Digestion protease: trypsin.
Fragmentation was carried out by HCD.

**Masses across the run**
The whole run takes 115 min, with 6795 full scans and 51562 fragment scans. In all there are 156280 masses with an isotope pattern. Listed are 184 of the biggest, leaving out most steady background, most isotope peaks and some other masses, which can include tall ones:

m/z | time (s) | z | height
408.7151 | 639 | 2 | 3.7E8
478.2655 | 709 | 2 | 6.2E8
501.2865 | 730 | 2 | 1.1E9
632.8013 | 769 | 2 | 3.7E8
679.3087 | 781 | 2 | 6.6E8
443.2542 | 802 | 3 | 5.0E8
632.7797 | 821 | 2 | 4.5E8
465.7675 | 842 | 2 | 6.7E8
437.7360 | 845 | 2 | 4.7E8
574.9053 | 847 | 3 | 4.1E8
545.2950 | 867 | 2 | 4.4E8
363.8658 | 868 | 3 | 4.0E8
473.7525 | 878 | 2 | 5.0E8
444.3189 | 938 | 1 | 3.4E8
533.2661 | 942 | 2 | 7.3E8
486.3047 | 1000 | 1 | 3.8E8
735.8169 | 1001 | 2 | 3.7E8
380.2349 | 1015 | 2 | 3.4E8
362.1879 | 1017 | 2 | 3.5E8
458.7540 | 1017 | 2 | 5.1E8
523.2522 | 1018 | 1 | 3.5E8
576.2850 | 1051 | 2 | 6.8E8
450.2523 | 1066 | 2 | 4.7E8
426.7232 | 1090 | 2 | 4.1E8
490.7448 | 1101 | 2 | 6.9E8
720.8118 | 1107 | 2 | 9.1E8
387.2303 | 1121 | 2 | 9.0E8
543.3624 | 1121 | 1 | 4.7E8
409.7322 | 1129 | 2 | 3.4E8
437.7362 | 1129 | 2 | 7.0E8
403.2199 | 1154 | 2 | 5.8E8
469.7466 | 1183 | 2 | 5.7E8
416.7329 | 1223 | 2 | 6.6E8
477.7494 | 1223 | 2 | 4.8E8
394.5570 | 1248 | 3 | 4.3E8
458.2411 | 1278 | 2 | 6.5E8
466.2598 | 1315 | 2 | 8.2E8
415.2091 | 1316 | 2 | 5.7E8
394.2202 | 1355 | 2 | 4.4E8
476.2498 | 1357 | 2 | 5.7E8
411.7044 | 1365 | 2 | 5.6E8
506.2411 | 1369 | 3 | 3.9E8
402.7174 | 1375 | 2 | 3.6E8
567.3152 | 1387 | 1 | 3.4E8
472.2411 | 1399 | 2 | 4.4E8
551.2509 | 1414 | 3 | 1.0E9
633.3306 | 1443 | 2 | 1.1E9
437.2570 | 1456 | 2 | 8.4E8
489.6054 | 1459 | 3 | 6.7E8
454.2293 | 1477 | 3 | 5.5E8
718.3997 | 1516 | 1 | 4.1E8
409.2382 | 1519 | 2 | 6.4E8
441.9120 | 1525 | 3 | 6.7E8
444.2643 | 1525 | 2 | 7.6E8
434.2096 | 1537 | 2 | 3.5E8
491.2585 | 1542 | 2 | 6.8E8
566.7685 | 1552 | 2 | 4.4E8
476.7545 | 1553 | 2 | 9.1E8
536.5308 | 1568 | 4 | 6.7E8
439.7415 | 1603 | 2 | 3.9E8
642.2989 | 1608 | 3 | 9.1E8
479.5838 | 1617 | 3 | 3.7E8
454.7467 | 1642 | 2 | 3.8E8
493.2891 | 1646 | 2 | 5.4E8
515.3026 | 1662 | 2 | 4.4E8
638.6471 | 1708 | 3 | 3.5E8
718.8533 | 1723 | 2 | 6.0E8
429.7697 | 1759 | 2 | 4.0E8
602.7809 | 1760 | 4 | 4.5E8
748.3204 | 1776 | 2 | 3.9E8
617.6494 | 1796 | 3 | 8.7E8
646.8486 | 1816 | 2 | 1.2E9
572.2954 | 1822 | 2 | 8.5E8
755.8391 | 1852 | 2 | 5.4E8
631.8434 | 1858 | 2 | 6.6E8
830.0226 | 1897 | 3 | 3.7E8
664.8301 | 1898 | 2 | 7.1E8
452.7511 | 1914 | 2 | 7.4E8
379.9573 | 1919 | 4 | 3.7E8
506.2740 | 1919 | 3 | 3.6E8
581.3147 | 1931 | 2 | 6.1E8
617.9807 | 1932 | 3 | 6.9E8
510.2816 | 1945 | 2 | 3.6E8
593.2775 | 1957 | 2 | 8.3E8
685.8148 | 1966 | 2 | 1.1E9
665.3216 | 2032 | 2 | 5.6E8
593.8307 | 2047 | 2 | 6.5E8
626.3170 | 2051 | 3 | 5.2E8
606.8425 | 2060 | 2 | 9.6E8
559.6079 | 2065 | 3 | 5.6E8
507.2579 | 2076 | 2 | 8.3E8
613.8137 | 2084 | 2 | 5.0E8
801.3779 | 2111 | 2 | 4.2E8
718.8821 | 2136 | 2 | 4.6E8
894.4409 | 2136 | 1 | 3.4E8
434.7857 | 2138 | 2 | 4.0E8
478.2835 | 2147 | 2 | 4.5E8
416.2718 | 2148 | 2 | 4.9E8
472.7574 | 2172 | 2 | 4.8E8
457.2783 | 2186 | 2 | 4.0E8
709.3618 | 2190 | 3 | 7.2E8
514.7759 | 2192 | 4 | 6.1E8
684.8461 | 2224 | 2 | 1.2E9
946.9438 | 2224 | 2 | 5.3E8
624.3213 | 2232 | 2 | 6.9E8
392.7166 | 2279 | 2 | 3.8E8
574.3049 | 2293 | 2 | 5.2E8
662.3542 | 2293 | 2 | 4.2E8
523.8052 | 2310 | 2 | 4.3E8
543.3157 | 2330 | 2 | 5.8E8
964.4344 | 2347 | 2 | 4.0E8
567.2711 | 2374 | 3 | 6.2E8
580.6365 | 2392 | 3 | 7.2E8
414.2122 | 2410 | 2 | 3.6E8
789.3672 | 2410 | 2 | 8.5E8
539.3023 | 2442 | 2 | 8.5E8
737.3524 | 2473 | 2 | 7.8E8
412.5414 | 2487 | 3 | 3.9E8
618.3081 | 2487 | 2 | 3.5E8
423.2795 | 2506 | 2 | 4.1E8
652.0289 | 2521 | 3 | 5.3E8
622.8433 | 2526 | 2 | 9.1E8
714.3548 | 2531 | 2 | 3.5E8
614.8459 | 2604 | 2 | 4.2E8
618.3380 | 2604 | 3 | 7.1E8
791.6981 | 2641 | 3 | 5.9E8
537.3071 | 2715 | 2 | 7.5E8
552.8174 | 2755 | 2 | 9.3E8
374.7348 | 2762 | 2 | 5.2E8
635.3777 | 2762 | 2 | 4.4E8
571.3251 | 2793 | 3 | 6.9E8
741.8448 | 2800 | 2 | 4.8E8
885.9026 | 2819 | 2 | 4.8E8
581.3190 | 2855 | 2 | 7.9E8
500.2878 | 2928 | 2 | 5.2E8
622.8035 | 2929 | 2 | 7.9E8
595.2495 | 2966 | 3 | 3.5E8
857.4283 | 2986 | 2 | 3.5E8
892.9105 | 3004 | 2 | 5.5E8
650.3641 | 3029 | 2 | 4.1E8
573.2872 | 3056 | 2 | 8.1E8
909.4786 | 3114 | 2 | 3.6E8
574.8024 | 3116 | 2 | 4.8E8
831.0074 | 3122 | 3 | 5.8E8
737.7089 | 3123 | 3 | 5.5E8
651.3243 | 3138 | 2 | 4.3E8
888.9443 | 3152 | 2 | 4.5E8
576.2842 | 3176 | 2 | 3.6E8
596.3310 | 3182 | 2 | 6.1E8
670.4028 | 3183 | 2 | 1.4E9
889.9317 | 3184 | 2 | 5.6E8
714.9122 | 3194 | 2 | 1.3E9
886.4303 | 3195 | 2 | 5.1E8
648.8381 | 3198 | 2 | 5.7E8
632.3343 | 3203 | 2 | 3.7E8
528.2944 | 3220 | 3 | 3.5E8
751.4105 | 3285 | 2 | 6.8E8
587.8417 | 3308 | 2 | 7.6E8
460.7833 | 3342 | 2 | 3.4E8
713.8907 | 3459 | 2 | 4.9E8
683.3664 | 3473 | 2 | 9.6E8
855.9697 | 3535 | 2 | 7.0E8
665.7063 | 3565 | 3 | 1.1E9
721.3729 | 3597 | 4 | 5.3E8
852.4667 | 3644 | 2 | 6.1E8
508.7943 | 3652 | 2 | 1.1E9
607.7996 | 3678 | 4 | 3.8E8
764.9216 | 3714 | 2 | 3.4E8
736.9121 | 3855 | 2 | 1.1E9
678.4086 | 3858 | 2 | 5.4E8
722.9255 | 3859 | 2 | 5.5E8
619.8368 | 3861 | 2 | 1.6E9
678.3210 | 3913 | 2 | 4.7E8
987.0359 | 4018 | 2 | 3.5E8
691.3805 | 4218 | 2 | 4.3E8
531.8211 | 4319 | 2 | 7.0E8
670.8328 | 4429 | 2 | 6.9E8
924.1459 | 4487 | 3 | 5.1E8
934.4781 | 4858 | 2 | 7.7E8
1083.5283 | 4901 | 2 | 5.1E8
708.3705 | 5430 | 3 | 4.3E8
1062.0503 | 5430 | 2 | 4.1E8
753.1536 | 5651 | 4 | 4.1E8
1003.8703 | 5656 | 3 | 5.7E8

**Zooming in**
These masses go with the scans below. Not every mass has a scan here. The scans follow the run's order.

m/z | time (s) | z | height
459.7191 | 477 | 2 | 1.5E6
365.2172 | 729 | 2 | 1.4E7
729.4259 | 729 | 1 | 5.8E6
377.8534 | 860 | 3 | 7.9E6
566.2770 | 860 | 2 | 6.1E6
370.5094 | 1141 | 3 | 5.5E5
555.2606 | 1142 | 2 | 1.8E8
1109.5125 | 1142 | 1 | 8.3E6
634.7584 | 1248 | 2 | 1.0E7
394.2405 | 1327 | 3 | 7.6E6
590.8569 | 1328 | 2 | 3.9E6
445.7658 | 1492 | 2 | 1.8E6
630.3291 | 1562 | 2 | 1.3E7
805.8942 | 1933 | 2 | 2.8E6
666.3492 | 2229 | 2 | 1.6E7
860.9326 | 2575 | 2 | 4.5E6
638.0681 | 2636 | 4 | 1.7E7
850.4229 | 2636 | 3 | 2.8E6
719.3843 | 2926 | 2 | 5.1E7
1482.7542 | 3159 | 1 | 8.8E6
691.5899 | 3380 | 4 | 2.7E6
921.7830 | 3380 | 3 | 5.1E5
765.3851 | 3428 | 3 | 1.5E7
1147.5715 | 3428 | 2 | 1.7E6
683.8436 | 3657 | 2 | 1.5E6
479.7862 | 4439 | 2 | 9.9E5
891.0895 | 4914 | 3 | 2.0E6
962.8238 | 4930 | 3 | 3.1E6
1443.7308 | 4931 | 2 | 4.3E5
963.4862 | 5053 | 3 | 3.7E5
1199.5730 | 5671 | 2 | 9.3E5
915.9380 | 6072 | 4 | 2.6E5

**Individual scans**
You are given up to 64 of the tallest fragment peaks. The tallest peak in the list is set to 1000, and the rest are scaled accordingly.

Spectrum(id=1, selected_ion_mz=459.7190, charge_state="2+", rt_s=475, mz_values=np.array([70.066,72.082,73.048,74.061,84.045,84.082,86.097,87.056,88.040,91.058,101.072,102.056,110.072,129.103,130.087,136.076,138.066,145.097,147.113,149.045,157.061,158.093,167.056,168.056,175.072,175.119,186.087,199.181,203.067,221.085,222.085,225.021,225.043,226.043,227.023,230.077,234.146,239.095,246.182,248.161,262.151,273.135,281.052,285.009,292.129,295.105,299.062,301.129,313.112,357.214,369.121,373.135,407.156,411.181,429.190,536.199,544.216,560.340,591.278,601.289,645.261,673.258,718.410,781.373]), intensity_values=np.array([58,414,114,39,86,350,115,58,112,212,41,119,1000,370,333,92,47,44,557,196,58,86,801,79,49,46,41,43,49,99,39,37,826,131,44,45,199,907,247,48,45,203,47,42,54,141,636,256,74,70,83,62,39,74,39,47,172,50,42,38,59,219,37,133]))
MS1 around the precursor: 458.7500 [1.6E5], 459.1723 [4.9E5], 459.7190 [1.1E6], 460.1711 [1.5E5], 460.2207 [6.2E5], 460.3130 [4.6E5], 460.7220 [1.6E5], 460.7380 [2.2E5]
Best match: HYQDEVK
P(correct): 99%
Other possibilities: none
Interpreted peaks: 72.082 -> V immonium, 84.045 -> E-H2O immonium, 84.082 -> K-NH3 immonium, 88.040 -> D immonium, 101.072 -> Q immonium, 102.056 -> E immonium, 110.072 -> H immonium, 129.103 -> y1-H2O+, 130.087 -> y1-NH3+, 136.076 -> Y immonium, 147.113 -> y1+, 246.182 -> y2+, 273.135 -> a2+, 301.129 -> b2+, 357.214 -> y3-H2O+, 373.135 -> QDE internal, 407.156 -> YQD internal, 411.181 -> b3-H2O+, 429.190 -> b3+, 536.199 -> YQDE internal, 544.216 -> b4+, 601.289 -> y5-NH3+, 645.261 -> a5+, 673.258 -> b5+, 781.373 -> y6+

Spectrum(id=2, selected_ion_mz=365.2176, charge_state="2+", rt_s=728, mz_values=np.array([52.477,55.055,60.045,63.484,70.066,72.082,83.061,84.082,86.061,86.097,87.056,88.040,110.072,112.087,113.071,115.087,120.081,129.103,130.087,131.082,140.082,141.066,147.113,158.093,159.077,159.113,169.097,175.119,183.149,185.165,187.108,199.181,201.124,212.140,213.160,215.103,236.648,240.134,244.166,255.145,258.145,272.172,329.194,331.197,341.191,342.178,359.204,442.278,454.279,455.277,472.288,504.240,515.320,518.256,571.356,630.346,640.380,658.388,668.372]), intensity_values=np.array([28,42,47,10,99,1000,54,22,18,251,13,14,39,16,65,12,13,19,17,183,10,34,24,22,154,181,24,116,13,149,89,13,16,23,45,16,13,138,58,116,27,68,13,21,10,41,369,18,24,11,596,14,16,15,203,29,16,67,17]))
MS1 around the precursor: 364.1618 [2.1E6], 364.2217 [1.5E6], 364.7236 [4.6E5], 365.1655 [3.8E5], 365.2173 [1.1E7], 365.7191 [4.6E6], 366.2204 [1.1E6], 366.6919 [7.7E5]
Best match: ASVISPR
P(correct): 99%
Other possibilities: none
Interpreted peaks: 60.045 -> S immonium, 70.066 -> P immonium, 72.082 -> V immonium, 86.097 -> L/I immonium, 112.087 -> R-NH3 immonium, 131.082 -> a2+, 141.066 -> b2-H2O+, 158.093 -> y1-NH3+, 159.077 -> b2+, 159.113 -> SV-CO internal, 169.097 -> SV-H2O internal, 175.119 -> y1+, 185.165 -> VI-CO internal, 187.108 -> SV internal, 201.124 -> IS internal, 213.160 -> VI internal, 236.648 -> y4++, 240.134 -> b3-H2O+, 255.145 -> y2-NH3+, 258.145 -> b3+, 272.172 -> y2+, 341.191 -> y3-H2O+, 342.178 -> y3-NH3+, 359.204 -> y3+, 454.279 -> y4-H2O+, 472.288 -> y4+, 571.356 -> y5+, 640.380 -> y6-H2O+, 658.388 -> y6+

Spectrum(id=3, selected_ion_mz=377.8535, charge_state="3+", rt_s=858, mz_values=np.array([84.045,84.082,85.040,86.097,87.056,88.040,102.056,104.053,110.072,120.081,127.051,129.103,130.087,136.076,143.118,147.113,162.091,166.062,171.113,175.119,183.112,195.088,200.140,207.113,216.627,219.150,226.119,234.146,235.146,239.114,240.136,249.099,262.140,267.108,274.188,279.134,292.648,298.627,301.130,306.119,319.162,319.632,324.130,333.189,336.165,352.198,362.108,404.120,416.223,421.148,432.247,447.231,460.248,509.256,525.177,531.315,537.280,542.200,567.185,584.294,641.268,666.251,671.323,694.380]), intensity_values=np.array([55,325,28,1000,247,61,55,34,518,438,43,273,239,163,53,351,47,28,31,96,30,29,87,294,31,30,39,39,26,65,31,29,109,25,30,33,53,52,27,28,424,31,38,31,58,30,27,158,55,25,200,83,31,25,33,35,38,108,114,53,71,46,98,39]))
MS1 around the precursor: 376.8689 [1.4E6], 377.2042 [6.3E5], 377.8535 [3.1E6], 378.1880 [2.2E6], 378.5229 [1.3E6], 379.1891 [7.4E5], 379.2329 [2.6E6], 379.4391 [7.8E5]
Best match: NGEHYVIGDK
P(correct): 99%
Other possibilities: none
Interpreted peaks: 84.045 -> E-H2O immonium, 84.082 -> K-NH3 immonium, 86.097 -> L/I immonium, 87.056 -> a1+, 88.040 -> D immonium, 102.056 -> E immonium, 110.072 -> H immonium, 129.103 -> y1-H2O+, 130.087 -> y1-NH3+, 136.076 -> Y immonium, 143.118 -> IG-CO internal, 147.113 -> y1+, 171.113 -> IG internal, 216.627 -> y4++, 239.114 -> EH-CO internal, 249.099 -> EH-H2O internal, 262.140 -> y2+, 267.108 -> EH internal, 301.130 -> HY internal, 306.119 -> GEH-H2O internal, 319.162 -> y3+, 324.130 -> GEH internal, 416.223 -> y7++, 421.148 -> b4-NH3+, 432.247 -> y4+, 509.256 -> y9++, 531.315 -> y5+, 694.380 -> y6+

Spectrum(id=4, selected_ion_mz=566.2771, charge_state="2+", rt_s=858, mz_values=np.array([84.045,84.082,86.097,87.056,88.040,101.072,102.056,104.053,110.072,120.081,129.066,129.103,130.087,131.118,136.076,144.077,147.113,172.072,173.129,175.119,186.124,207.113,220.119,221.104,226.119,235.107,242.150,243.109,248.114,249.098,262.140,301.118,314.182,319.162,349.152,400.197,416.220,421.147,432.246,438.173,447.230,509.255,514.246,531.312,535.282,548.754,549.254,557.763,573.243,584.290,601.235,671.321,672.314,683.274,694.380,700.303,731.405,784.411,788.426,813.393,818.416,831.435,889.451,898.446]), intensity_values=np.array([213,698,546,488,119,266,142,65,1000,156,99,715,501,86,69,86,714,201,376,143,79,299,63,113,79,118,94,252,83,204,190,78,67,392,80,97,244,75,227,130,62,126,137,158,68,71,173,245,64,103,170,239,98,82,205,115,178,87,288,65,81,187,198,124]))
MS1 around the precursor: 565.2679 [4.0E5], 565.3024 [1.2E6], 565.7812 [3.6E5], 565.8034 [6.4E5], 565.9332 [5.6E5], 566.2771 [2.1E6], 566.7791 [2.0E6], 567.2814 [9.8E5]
Same neutral mass as scan 3, in a different charge state and at about the same time. The peaks in common include that scan's y1+, y2+, y3+, y4+, y5+, y6+, y7++ and y9++.
Best match: NGEHYVIGDK
P(correct): 99%
Other possibilities: none
Interpreted peaks: 84.045 -> E-H2O immonium, 84.082 -> K-NH3 immonium, 86.097 -> L/I immonium, 87.056 -> a1+, 88.040 -> D immonium, 102.056 -> E immonium, 110.072 -> H immonium, 129.103 -> y1-H2O+, 130.087 -> y1-NH3+, 136.076 -> Y immonium, 144.077 -> a2+, 147.113 -> y1+, 172.072 -> b2+, 262.140 -> y2+, 301.118 -> b3+, 319.162 -> y3+, 400.197 -> HYV internal, 416.220 -> y7++, 421.147 -> b4-NH3+, 432.246 -> y4+, 438.173 -> b4+, 509.255 -> y9++, 531.312 -> y5+, 557.763 -> p-NH3++, 573.243 -> a5+, 601.235 -> b5+, 672.314 -> a6+, 683.274 -> b6-NH3+, 694.380 -> y6+, 700.303 -> b6+, 813.393 -> b7+, 831.435 -> y7+

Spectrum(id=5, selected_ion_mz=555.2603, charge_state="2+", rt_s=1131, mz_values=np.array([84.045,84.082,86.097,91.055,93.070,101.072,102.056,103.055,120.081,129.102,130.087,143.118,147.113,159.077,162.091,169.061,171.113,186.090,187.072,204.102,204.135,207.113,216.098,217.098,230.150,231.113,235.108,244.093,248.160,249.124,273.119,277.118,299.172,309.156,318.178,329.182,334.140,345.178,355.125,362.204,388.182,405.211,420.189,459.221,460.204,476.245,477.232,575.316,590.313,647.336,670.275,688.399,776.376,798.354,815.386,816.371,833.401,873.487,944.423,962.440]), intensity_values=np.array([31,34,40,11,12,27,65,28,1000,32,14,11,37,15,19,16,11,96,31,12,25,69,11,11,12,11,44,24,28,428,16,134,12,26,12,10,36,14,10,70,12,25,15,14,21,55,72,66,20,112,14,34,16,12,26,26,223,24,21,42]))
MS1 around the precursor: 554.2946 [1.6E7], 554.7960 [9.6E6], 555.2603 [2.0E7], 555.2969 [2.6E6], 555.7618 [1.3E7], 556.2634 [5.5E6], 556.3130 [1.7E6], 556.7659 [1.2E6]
Best match: FEGEGLDNTK
P(correct): 99%
Other possibilities: none
Interpreted peaks: 84.045 -> E-H2O immonium, 84.082 -> K-NH3 immonium, 86.097 -> L/I immonium, 102.056 -> E immonium, 120.081 -> F immonium, 129.102 -> y1-H2O+, 130.087 -> y1-NH3+, 143.118 -> GL-CO internal, 147.113 -> y1+, 159.077 -> EG-CO internal, 169.061 -> EG-H2O internal, 171.113 -> GL internal, 187.072 -> EG internal, 216.098 -> NT internal, 230.150 -> y2-H2O+, 244.093 -> GEG internal, 248.160 -> y2+, 249.124 -> a2+, 277.118 -> b2+, 334.140 -> b3+, 345.178 -> y3-NH3+, 362.204 -> y3+, 459.221 -> y4-H2O+, 460.204 -> y4-NH3+, 477.232 -> y4+, 590.313 -> y5+, 647.336 -> y6+, 776.376 -> y7+, 815.386 -> y8-H2O+, 816.371 -> y8-NH3+, 833.401 -> y8+, 944.423 -> y9-H2O+, 962.440 -> y9+
Another precursor seems to contribute: FSGQIVASNGK (2+, m/z 554.29): 204.135 -> y2+, 235.108 -> b2+, 318.178 -> y3+, 405.211 -> y4+, 420.189 -> b4+, 476.245 -> y5+, 575.316 -> y6+, 688.399 -> y7+

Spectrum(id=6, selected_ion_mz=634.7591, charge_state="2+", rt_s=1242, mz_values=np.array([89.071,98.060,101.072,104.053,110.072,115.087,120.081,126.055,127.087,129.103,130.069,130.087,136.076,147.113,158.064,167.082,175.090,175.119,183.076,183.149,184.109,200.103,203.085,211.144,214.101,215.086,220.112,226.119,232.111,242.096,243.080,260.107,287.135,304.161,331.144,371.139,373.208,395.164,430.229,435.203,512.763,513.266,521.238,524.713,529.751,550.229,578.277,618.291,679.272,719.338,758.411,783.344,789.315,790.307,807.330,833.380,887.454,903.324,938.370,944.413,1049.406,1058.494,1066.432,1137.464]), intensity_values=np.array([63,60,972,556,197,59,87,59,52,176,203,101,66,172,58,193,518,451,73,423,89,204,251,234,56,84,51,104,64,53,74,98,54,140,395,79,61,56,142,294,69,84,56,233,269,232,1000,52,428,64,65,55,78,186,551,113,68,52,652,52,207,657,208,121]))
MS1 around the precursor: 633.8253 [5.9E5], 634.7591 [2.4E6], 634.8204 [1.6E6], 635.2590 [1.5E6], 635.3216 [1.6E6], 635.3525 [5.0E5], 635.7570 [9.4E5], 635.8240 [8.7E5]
Best match: MAQMQEDMER
P(correct): 99%
Other possibilities: none
Interpreted peaks: 101.072 -> Q immonium, 104.053 -> M immonium, 175.090 -> a2+, 175.119 -> y1+, 200.103 -> AQ internal, 203.085 -> b2+, 232.111 -> QM-CO internal, 260.107 -> QM internal, 287.135 -> y2-NH3+, 304.161 -> y2+, 331.144 -> b3+, 395.164 -> y6-H2O++, 435.203 -> y3+, 524.713 -> y8-H2O++, 550.229 -> y4+, 679.272 -> y5+, 789.315 -> y6-H2O+, 790.307 -> y6-NH3+, 807.330 -> y6+, 938.370 -> y7+, 1049.406 -> y8-NH3+, 1066.432 -> y8+, 1137.464 -> y9+
Another precursor seems to contribute: LPPQNTGMGPEK (2+, m/z 634.82): 147.113 -> y1+, 211.144 -> b2+, 373.208 -> y3+, 430.229 -> y4+, 618.291 -> y6+, 719.338 -> y7+, 833.380 -> y8+, 1058.494 -> y10+

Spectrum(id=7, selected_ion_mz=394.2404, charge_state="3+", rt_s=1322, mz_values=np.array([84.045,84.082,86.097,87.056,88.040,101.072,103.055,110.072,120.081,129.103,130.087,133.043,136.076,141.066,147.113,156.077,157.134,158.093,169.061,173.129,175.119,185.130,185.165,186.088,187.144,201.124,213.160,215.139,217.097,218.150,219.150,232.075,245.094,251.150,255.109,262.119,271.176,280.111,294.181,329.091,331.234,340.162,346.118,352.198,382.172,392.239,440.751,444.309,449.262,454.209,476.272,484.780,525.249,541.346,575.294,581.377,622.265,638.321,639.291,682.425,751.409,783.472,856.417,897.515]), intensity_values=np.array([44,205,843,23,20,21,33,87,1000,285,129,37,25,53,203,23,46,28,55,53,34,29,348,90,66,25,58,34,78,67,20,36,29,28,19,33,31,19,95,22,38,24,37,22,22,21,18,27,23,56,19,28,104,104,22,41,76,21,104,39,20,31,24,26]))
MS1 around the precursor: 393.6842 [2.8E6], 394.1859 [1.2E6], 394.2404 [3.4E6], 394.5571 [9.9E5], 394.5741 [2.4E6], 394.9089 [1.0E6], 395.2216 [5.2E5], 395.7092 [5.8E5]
Best match: VIANTTHLLAK
P(correct): 99%
Other possibilities: none
Interpreted peaks: 84.082 -> K-NH3 immonium, 86.097 -> L/I immonium, 87.056 -> N immonium, 110.072 -> H immonium, 129.103 -> y1-H2O+, 130.087 -> y1-NH3+, 147.113 -> y1+, 185.165 -> a2+, 201.124 -> y2-NH3+, 213.160 -> b2+, 218.150 -> y2+, 331.234 -> y3+, 340.162 -> TTH internal, 352.198 -> THL internal, 392.239 -> y7++, 440.751 -> y8-NH3++, 449.262 -> y8++, 476.272 -> y9-NH3++, 484.780 -> y9++, 581.377 -> y5+, 682.425 -> y6+, 783.472 -> y7+, 897.515 -> y8+

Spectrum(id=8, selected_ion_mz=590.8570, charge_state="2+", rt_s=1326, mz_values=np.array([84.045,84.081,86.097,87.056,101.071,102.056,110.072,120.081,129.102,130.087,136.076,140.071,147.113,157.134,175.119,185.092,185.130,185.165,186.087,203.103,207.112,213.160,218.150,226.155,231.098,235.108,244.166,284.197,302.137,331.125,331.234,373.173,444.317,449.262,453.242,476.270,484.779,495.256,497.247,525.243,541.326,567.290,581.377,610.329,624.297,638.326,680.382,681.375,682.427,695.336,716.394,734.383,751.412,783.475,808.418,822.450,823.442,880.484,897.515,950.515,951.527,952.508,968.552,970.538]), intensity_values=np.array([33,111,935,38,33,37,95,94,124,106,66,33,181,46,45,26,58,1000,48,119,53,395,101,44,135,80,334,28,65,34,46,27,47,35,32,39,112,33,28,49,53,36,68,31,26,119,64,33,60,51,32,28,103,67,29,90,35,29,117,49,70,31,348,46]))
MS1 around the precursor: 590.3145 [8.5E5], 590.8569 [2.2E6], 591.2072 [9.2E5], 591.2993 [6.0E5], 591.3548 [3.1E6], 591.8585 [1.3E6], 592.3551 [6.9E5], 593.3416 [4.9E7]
The same neutral mass as scan 7, in a different charge state and at about the same time. Recurring here: scan 7's y2+, y3+, y5+, y6+, y7+, y8+, y8++ and y9++.
Best match: VIANTTHLLAK
P(correct): 99%
Other possibilities: none
Interpreted peaks: 84.081 -> K-NH3 immonium, 86.097 -> L/I immonium, 87.056 -> N immonium, 110.072 -> H immonium, 129.102 -> y1-H2O+, 130.087 -> y1-NH3+, 147.113 -> y1+, 157.134 -> IA-CO internal, 185.092 -> TT-H2O internal, 185.130 -> IA internal, 185.165 -> a2+, 186.087 -> AN internal, 203.103 -> TT internal, 213.160 -> b2+, 218.150 -> y2+, 284.197 -> b3+, 331.234 -> y3+, 444.317 -> y4+, 449.262 -> y8++, 453.242 -> TTHL internal, 476.270 -> y9-NH3++, 484.779 -> y9++, 541.326 -> y10++, 581.377 -> y5+, 682.427 -> y6+, 783.475 -> y7+, 880.484 -> y8-NH3+, 897.515 -> y8+, 951.527 -> y9-NH3+, 968.552 -> y9+

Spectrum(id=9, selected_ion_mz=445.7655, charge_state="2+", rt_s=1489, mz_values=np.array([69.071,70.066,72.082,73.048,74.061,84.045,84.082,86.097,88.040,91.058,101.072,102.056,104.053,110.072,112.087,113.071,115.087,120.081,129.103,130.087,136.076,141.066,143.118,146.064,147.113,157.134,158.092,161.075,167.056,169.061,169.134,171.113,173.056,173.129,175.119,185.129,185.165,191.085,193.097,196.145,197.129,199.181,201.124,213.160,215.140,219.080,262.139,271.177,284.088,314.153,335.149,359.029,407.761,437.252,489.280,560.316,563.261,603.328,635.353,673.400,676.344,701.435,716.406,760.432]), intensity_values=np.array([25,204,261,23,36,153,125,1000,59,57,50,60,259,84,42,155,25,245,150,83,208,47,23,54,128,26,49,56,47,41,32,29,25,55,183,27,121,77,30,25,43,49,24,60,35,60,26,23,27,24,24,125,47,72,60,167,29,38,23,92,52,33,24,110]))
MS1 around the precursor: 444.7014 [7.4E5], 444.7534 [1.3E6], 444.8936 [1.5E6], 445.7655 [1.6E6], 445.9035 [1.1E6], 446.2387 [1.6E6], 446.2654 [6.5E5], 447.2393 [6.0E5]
Best match: unidentified

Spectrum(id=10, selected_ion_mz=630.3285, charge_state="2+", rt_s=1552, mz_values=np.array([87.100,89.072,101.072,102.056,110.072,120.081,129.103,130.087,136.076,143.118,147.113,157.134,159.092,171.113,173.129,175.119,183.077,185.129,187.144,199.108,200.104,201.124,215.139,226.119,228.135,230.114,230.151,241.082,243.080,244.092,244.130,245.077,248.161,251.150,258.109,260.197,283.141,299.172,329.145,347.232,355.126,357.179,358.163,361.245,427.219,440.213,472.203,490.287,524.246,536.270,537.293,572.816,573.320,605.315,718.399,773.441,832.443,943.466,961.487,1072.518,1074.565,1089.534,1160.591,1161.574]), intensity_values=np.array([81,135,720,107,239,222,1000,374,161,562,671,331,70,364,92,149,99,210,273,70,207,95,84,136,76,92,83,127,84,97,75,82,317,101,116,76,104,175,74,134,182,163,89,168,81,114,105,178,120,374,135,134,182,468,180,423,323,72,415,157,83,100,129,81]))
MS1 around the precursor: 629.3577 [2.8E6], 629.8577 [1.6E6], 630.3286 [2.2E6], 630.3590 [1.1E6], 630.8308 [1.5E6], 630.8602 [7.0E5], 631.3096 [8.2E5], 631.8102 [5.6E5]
Best match: VAQENIDEITK
P(correct): 99%
Other possibilities: none
Interpreted peaks: 101.072 -> Q immonium, 102.056 -> E immonium, 129.103 -> y1-H2O+, 130.087 -> y1-NH3+, 143.118 -> a2+, 147.113 -> y1+, 171.113 -> b2+, 187.144 -> IT-CO internal, 200.104 -> AQ internal, 215.139 -> IT internal, 228.135 -> NI internal, 230.114 -> QE-CO internal, 230.151 -> y2-H2O+, 244.092 -> EN internal, 245.077 -> DE internal, 248.161 -> y2+, 258.109 -> QE internal, 299.172 -> b3+, 329.145 -> AQE internal, 357.179 -> ENI internal, 358.163 -> IDE internal, 361.245 -> y3+, 472.203 -> ENID internal, 490.287 -> y4+, 524.246 -> b5-H2O+, 536.270 -> y9-H2O++, 605.315 -> y5+, 718.399 -> y6+, 832.443 -> y7+, 961.487 -> y8+, 1072.518 -> y9-NH3+, 1089.534 -> y9+, 1160.591 -> y10+

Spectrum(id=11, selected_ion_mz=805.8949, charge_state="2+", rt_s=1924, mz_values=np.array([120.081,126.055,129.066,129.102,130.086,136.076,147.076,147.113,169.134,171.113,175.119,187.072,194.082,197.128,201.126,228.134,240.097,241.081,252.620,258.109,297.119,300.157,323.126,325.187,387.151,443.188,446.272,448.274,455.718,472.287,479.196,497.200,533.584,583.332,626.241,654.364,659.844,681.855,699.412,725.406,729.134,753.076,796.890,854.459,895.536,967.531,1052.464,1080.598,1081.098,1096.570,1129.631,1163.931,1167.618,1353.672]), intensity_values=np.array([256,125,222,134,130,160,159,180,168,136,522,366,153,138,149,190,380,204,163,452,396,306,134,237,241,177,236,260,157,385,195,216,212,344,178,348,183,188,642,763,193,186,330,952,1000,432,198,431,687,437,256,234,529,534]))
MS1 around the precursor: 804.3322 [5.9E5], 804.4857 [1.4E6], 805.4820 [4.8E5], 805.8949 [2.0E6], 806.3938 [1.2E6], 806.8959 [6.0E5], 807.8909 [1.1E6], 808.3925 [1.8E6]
Best match: none found

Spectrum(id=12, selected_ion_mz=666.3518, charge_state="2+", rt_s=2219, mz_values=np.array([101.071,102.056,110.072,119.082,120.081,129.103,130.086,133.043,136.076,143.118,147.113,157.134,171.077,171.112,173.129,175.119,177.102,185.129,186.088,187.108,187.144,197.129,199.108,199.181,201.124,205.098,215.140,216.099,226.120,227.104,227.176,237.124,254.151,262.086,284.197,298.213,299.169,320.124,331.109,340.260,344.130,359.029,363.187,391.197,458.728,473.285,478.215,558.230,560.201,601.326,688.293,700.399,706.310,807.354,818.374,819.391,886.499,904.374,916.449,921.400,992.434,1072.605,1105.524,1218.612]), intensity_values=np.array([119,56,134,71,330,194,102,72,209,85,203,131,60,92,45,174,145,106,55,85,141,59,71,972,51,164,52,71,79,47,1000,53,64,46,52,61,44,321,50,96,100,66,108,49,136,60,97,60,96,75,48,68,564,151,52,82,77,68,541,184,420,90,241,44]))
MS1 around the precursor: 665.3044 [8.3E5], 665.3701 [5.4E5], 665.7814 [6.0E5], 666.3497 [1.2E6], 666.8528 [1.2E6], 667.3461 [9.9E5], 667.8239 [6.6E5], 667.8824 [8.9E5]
Best match: ILIANTPMDTDK
P(correct): 99%
Other possibilities: none
Interpreted peaks: 129.103 -> y1-H2O+, 130.086 -> y1-NH3+, 147.113 -> y1+, 157.134 -> IA-CO internal, 171.112 -> TP-CO internal, 185.129 -> IA internal, 186.088 -> AN internal, 199.108 -> TP internal, 199.181 -> a2+, 216.099 -> NT internal, 227.176 -> b2+, 298.213 -> LIA internal, 299.169 -> IAN internal, 340.260 -> b3+, 344.130 -> PMD internal, 363.187 -> y3+, 478.215 -> y4+, 560.201 -> PMDTD internal, 688.293 -> y6-H2O+, 706.310 -> y6+, 807.354 -> y7+, 904.374 -> y8-NH3+, 921.400 -> y8+, 992.434 -> y9+, 1105.524 -> y10+, 1218.612 -> y11+

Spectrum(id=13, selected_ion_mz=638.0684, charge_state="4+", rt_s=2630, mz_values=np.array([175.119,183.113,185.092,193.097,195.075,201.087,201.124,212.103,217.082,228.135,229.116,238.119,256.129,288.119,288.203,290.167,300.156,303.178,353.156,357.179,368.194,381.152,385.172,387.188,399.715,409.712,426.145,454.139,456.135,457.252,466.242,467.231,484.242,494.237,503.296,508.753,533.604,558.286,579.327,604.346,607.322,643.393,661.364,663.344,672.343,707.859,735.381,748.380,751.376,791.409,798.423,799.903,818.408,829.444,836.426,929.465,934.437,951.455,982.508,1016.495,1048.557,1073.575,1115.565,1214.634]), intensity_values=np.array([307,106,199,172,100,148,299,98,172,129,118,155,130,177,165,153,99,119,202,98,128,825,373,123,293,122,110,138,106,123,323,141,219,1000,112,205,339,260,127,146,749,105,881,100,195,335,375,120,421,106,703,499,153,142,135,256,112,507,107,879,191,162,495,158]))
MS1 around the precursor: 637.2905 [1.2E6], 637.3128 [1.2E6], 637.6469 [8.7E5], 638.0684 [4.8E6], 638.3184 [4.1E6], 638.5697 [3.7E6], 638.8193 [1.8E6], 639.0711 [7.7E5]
Best match: DGAHIIQTDPSAEVVSMHGTSIGAR
P(correct): 99%
Other possibilities: none
Interpreted peaks: 175.119 -> y1+, 183.113 -> SI-H2O internal, 185.092 -> PS internal, 201.087 -> AE internal, 201.124 -> SI internal, 217.082 -> TD internal, 238.119 -> PSA-H2O internal, 256.129 -> PSA internal, 288.119 -> SAE internal, 300.156 -> AEV internal, 303.178 -> y3+, 353.156 -> a4+, 368.194 -> b7++, 381.152 -> b4+, 385.172 -> PSAE internal, 387.188 -> SAEV internal, 399.715 -> y8++, 409.712 -> b8-H2O++, 466.242 -> a5+, 484.242 -> PSAEV internal, 494.237 -> b5+, 503.296 -> y5+, 508.753 -> y10++, 533.604 -> y16+++, 558.286 -> y11++, 579.327 -> a6+, 604.346 -> y6+, 607.322 -> b6+, 661.364 -> y7+, 672.343 -> y13++, 707.859 -> y14++, 735.381 -> b7+, 751.376 -> y15++, 798.423 -> y8+, 799.903 -> y16++, 836.426 -> b8+, 929.465 -> y9+, 934.437 -> b9-NH3+, 951.455 -> b9+, 1016.495 -> y10+, 1115.565 -> y11+, 1214.634 -> y12+

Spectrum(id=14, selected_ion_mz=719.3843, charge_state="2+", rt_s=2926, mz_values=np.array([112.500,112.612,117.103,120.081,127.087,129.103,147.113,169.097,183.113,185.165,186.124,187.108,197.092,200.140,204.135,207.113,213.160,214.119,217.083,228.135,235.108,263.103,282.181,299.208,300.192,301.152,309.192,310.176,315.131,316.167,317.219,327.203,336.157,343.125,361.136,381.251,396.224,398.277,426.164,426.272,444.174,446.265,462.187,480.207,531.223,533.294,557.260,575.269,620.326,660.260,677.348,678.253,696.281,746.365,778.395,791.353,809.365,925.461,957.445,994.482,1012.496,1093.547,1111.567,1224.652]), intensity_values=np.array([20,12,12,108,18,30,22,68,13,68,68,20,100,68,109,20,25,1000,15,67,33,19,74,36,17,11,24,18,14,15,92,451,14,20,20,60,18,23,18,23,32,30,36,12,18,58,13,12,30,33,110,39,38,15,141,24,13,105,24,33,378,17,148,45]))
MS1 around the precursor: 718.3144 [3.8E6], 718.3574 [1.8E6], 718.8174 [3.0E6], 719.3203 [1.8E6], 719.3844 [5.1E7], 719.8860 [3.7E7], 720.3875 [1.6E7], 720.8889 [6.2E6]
Best match: VNLVSFTGSSEIGK
P(correct): 99%
Other possibilities: none
Interpreted peaks: 120.081 -> F immonium, 129.103 -> y1-H2O+, 147.113 -> y1+, 185.165 -> LV-CO internal, 186.124 -> a2+, 187.108 -> y2-NH3+, 197.092 -> b2-NH3+, 200.140 -> NL-CO internal, 204.135 -> y2+, 207.113 -> SF-CO internal, 213.160 -> LV internal, 214.119 -> b2+, 217.083 -> SE internal, 228.135 -> NL internal, 235.108 -> SF internal, 299.208 -> a3+, 300.192 -> y3-NH3+, 309.192 -> b3-H2O+, 310.176 -> b3-NH3+, 317.219 -> y3+, 327.203 -> b3+, 336.157 -> SFT internal, 361.136 -> GSSE internal, 398.277 -> a4+, 426.272 -> b4+, 446.265 -> y4+, 533.294 -> y5+, 620.326 -> y6+, 677.348 -> y7+, 778.395 -> y8+, 925.461 -> y9+, 994.482 -> y10-H2O+, 1012.496 -> y10+, 1093.547 -> y11-H2O+, 1111.567 -> y11+, 1224.652 -> y12+

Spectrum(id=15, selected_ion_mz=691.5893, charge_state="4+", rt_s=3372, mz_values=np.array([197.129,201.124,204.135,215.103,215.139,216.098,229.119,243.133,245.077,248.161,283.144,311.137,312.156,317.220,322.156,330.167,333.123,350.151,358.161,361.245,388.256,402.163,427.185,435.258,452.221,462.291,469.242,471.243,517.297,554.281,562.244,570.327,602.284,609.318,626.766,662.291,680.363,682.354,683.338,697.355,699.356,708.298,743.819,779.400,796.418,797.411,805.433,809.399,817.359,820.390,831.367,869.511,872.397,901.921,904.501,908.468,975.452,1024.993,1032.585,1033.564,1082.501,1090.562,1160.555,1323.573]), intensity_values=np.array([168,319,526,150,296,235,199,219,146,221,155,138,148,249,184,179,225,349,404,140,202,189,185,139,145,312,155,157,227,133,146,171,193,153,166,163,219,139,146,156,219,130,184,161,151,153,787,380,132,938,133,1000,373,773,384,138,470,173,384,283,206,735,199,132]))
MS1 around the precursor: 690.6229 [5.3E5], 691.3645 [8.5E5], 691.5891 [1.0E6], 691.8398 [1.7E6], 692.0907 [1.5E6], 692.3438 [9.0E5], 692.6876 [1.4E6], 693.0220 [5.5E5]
Best match: LGTNTLDVFYGGEHVDHVEYEAIGK
P(correct): 99%
Other possibilities: none
Interpreted peaks: 204.135 -> y2+, 312.156 -> TLD-H2O internal, 317.220 -> y3+, 330.167 -> TLD internal, 388.256 -> y4+, 469.242 -> b5-H2O+, 517.297 -> y5+, 680.363 -> y6+, 697.355 -> b7-H2O+, 796.418 -> b8-H2O+, 797.411 -> b8-NH3+, 809.399 -> y7+, 820.390 -> y15++, 901.921 -> y16++, 908.468 -> y8+, 975.452 -> y17++, 1024.993 -> y18++, 1082.501 -> y19++, 1160.555 -> y10+
Another precursor seems to contribute: IEDITANDLGEVDEVTITK (3+, m/z 692.35): 243.133 -> b2+, 248.161 -> y2+, 358.161 -> b3+, 361.245 -> y3+, 462.291 -> y4+, 471.243 -> b4+, 805.433 -> y7+, 872.397 -> b8+, 904.501 -> y8+, 1090.562 -> y10+

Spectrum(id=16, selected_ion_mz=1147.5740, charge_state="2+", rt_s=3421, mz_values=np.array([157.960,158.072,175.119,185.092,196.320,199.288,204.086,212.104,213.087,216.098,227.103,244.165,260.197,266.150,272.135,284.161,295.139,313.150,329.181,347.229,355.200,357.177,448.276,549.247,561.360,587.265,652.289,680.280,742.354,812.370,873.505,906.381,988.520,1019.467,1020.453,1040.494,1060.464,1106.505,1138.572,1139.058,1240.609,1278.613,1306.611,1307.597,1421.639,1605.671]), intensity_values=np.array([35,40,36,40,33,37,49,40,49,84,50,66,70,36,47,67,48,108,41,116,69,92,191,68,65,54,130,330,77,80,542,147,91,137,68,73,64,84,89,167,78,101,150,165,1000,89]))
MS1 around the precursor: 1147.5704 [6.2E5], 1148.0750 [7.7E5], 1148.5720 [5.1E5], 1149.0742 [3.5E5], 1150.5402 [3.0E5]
Best match: RDNYMPEISTVDPSQLTSIK
P(correct): 99%
Other possibilities: none
Interpreted peaks: 185.092 -> PS internal, 213.087 -> DP internal, 216.098 -> SQ internal, 227.103 -> PE internal, 260.197 -> y2+, 272.135 -> b2+, 295.139 -> PSQ-H2O internal, 313.150 -> PSQ internal, 329.181 -> SQL internal, 347.229 -> y3+, 448.276 -> y4+, 549.247 -> b4+, 561.360 -> y5+, 652.289 -> a5+, 680.280 -> b5+, 873.505 -> y8+, 906.381 -> b7+, 988.520 -> y9+, 1019.467 -> b8+, 1106.505 -> b9+, 1138.572 -> p-H2O++, 1139.058 -> p-NH3++, 1278.613 -> a11+, 1306.611 -> b11+, 1421.639 -> b12+

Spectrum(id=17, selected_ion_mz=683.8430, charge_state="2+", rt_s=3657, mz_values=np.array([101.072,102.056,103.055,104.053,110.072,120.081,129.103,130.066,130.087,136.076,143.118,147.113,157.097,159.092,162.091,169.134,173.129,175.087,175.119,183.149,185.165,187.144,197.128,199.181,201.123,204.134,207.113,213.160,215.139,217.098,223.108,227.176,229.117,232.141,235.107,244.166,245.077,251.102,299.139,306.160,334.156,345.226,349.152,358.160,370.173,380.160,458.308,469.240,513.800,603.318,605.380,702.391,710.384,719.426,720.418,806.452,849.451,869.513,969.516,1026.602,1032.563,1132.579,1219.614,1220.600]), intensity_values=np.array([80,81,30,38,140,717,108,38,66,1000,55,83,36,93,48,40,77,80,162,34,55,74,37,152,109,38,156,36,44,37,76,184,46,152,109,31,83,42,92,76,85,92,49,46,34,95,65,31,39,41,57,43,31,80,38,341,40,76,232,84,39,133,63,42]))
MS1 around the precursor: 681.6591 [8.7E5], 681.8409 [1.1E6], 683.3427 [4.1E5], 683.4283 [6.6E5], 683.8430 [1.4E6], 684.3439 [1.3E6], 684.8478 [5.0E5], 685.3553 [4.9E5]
Best match: FSYYSNFLIGR
P(correct): 99%
Other possibilities: none
Interpreted peaks: 120.081 -> F immonium, 136.076 -> Y immonium, 175.119 -> y1+, 199.181 -> LI-CO internal, 207.113 -> a2+, 217.098 -> b2-H2O+, 223.108 -> SY-CO internal, 227.176 -> LI internal, 232.141 -> y2+, 235.107 -> b2+, 251.102 -> SY internal, 345.226 -> y3+, 349.152 -> SNF internal, 370.173 -> a3+, 380.160 -> b3-H2O+, 458.308 -> y4+, 605.380 -> y5+, 702.391 -> y6-NH3+, 719.426 -> y6+, 806.452 -> y7+, 969.516 -> y8+, 1132.579 -> y9+, 1219.614 -> y10+

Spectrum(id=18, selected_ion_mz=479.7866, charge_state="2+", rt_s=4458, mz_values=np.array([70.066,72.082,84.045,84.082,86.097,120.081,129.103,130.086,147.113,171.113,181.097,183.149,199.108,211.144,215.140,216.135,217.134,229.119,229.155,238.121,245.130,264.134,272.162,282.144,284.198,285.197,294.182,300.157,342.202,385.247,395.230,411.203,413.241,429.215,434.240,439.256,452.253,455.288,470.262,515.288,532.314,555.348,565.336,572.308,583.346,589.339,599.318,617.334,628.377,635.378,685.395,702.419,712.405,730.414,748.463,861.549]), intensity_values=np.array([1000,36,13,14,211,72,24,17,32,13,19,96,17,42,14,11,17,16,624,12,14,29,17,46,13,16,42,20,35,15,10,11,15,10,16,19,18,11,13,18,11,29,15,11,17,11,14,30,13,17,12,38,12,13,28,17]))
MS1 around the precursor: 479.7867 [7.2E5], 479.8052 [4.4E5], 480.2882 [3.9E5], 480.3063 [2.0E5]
Best match: FPTTLGLPL
P(correct): 30%
Other possibilities: none
Interpreted peaks: 70.066 -> P immonium, 86.097 -> L/I immonium, 120.081 -> F immonium, 171.113 -> LG internal, 181.097 -> PT-H2O internal, 199.108 -> PT internal, 211.144 -> y2-H2O+, 215.140 -> TL internal, 217.134 -> a2+, 229.155 -> y2+, 245.130 -> b2+, 272.162 -> TLG internal, 282.144 -> PTT-H2O internal, 284.198 -> LGL internal, 300.157 -> PTT internal, 385.247 -> TLGL internal, 413.241 -> PTTL internal, 429.215 -> b4-H2O+, 470.262 -> PTTLG internal, 583.346 -> PTTLGL internal, 599.318 -> b6-H2O+, 617.334 -> b6+, 702.419 -> a7+, 712.405 -> b7-H2O+, 730.414 -> b7+

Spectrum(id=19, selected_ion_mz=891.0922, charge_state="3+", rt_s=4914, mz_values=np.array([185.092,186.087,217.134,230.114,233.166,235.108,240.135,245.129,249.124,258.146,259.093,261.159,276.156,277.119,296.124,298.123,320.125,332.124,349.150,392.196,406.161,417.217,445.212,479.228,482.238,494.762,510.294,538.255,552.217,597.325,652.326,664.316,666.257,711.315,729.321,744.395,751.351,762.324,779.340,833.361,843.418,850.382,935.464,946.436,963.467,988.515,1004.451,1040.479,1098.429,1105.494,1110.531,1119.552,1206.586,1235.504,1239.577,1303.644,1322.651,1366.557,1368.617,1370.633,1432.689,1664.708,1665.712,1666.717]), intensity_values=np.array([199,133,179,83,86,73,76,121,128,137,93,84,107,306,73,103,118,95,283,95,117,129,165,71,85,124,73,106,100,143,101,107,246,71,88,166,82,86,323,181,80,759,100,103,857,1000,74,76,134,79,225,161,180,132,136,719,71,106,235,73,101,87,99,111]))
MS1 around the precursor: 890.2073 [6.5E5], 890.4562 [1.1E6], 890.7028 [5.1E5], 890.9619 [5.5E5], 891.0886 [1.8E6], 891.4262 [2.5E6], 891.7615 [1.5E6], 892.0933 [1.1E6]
Best match: DAGGNHNLALFEEPSMPFFSSYLK
P(correct): 99%
Other possibilities: none
Interpreted peaks: 185.092 -> PS internal, 217.134 -> PF-CO internal, 233.166 -> LF-CO internal, 235.108 -> FS internal, 245.129 -> PF internal, 249.124 -> FE-CO internal, 259.093 -> EE internal, 261.159 -> LF internal, 277.119 -> FE internal, 392.196 -> PFF internal, 406.161 -> FEE internal, 479.228 -> PFFS internal, 482.238 -> b10++, 494.762 -> y8++, 510.294 -> y4+, 552.217 -> b6+, 597.325 -> y5+, 652.326 -> y11++, 666.257 -> b7+, 729.321 -> PFFSSY internal, 744.395 -> y6+, 751.351 -> a8+, 762.324 -> b8-NH3+, 779.340 -> b8+, 833.361 -> b9-NH3+, 850.382 -> b9+, 935.464 -> a10+, 946.436 -> b10-NH3+, 963.467 -> b10+, 988.515 -> y8+, 1110.531 -> b11+, 1119.552 -> y9+, 1206.586 -> y10+, 1239.577 -> b12+, 1303.644 -> y11+, 1368.617 -> b13+, 1432.689 -> y12+, 1666.717 -> b16-NH3+
Another precursor seems to contribute: QGYIMATQIGQIMHGMEQDFDEK (3+, m/z 890.74): 186.087 -> b2+, 276.156 -> y2+, 349.150 -> b3+, 538.255 -> y4+, 664.316 -> b6+, 1235.504 -> y10+, 1664.708 -> y14+

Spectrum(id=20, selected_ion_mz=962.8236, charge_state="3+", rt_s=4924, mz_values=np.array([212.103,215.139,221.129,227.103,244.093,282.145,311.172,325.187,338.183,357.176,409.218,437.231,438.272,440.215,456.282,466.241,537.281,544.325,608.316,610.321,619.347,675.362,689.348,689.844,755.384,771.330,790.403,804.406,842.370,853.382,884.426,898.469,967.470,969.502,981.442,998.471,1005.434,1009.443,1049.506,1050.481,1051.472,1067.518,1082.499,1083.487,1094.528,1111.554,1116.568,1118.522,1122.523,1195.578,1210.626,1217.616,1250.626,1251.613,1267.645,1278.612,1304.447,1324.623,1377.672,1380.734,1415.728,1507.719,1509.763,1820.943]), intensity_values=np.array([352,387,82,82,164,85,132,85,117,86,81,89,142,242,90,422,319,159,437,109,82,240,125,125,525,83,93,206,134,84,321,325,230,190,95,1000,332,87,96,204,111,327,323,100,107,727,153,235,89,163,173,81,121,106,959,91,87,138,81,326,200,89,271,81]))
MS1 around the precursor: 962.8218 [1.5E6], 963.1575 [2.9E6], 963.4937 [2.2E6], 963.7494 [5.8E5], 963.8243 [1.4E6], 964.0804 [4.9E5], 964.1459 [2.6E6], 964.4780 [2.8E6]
Best match: TILGAYNGYNPNVEIGVLNEFAAGAYR
P(correct): 99%
Other possibilities: none
Interpreted peaks: 212.103 -> NP internal, 215.139 -> b2+, 244.093 -> NE internal, 311.172 -> PNV internal, 338.183 -> y2+, 357.176 -> LNE internal, 409.218 -> y3+, 438.272 -> b5-H2O+, 440.215 -> PNVE internal, 456.282 -> b5+, 466.241 -> y4+, 537.281 -> y5+, 608.316 -> y6+, 610.321 -> PNVEIG internal, 619.347 -> b6+, 755.384 -> y7+, 790.403 -> b8+, 884.426 -> y8+, 981.442 -> y9-NH3+, 998.471 -> y9+, 1049.506 -> b10-H2O+, 1050.481 -> b10-NH3+, 1067.518 -> b10+, 1094.528 -> y10-NH3+, 1111.554 -> y10+, 1210.626 -> y11+, 1250.626 -> y12-NH3+, 1251.613 -> y23++, 1267.645 -> y12+, 1278.612 -> b12+, 1377.672 -> b13+, 1380.734 -> y13+, 1509.763 -> y14+

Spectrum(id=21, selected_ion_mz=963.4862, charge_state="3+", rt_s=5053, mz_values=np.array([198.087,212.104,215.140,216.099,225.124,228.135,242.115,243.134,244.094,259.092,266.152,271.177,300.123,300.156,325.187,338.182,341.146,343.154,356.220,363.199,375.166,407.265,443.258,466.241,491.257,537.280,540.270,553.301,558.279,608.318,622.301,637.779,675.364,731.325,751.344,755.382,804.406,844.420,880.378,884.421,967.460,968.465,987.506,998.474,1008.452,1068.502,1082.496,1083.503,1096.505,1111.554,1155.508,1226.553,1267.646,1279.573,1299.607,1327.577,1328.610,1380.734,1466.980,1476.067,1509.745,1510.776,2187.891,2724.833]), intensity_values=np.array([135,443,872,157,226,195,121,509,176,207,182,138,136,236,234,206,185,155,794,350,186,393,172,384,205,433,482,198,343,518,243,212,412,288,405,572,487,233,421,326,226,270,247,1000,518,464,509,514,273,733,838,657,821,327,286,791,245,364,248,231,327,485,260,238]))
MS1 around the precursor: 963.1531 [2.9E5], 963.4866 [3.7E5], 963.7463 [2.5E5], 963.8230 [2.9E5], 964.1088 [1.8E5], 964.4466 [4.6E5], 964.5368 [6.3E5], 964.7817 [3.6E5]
Best match: TILGAYN[Deamidated]GYNPNVEIGVLNEFAAGAYR as its M+1 isotope
P(correct): 70%
Other possibilities: TILGAYNGYN[Deamidated]PNVEIGVLNEFAAGAYR as its M+1 isotope (prob. 15%)
Interpreted peaks, taking the likeliest candidate: 215.140 -> b2+, 300.156 -> EIG internal, 338.182 -> y2+, 375.166 -> YNP internal, 466.241 -> y4+, 537.280 -> y5+, 553.301 -> PNVEI internal, 608.318 -> y6+, 755.382 -> y7+, 884.421 -> y8+, 998.474 -> y9+, 1068.502 -> b10+, 1111.554 -> y10+, 1267.646 -> y12+, 1380.734 -> y13+

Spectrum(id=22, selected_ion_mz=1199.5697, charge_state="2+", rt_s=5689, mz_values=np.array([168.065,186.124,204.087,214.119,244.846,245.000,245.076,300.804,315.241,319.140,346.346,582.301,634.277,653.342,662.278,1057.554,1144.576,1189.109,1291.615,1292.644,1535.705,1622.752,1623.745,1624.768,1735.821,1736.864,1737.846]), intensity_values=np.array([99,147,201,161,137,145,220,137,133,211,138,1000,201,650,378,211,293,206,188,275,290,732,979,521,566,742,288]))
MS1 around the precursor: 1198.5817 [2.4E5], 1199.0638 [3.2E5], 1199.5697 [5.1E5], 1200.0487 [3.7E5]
Best match: DEFGNVISDEFSGSFLAPFYR as its M+1 isotope
P(correct): 90%
Other possibilities: none
Interpreted peaks: 186.124 -> NV-CO internal, 214.119 -> NV internal, 245.076 -> b2+, 319.140 -> FGN internal, 582.301 -> y4+, 653.342 -> y5+, 662.278 -> b6+, 1057.554 -> y9+, 1144.576 -> y10+, 1535.705 -> y13+, 1622.752 -> y14+, 1623.745 -> y14+ iso1, 1735.821 -> y15+

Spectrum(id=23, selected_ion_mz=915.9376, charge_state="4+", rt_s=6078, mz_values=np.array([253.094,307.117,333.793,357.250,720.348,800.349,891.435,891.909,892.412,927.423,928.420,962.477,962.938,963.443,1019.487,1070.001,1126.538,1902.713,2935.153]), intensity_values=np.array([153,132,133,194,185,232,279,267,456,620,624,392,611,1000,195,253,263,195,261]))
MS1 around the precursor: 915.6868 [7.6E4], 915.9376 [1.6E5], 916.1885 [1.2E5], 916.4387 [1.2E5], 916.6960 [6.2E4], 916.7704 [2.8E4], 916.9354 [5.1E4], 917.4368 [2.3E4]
Best match: DHSELINEDMREELAAAIVDEMSVAMNGMTIPK as its M+1 isotope
P(correct): 90%
Other possibilities: none
Interpreted peaks: 253.094 -> b2+, 357.250 -> y3+, 891.435 -> y8+, 891.909 -> b15++, 892.412 -> b15++ iso1, 927.423 -> b16++, 962.477 -> y9+, 962.938 -> b17++, 963.443 -> b17++ iso1, 1019.487 -> b18++, 1126.538 -> b20++

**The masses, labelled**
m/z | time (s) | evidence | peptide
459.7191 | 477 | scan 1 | HYQDEVK
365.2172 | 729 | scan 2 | ASVISPR
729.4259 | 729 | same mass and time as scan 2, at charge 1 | ASVISPR
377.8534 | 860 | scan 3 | NGEHYVIGDK
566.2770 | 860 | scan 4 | NGEHYVIGDK
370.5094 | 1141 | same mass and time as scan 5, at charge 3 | FEGEGLDNTK
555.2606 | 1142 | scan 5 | FEGEGLDNTK
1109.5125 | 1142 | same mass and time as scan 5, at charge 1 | FEGEGLDNTK
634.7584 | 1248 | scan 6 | MAQMQEDMER
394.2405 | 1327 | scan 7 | VIANTTHLLAK
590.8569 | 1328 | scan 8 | VIANTTHLLAK
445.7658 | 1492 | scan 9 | unknown
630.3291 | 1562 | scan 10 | VAQENIDEITK
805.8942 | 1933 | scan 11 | unknown
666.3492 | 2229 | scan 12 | ILIANTPMDTDK
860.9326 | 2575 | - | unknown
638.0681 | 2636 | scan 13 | DGAHIIQTDPSAEVVSMHGTSIGAR
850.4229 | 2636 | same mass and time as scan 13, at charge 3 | DGAHIIQTDPSAEVVSMHGTSIGAR
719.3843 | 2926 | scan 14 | VNLVSFTGSSEIGK
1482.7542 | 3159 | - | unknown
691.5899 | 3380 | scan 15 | LGTNTLDVFYGGEHVDHVEYEAIGK
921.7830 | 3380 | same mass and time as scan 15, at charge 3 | LGTNTLDVFYGGEHVDHVEYEAIGK
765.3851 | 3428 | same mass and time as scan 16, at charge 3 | RDNYMPEISTVDPSQLTSIK
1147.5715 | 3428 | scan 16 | RDNYMPEISTVDPSQLTSIK
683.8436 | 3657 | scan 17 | FSYYSNFLIGR
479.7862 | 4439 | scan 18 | FPTTLGLPL (only a guess)
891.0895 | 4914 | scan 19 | DAGGNHNLALFEEPSMPFFSSYLK
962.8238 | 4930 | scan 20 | TILGAYNGYNPNVEIGVLNEFAAGAYR
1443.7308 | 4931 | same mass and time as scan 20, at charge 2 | TILGAYNGYNPNVEIGVLNEFAAGAYR
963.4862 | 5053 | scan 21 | TILGAYN[Deamidated]GYNPNVEIGVLNEFAAGAYR as its M+1 isotope (uncertain)
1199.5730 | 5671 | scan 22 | DEFGNVISDEFSGSFLAPFYR as its M+1 isotope
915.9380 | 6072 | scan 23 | DHSELINEDMREELAAAIVDEMSVAMNGMTIPK as its M+1 isotope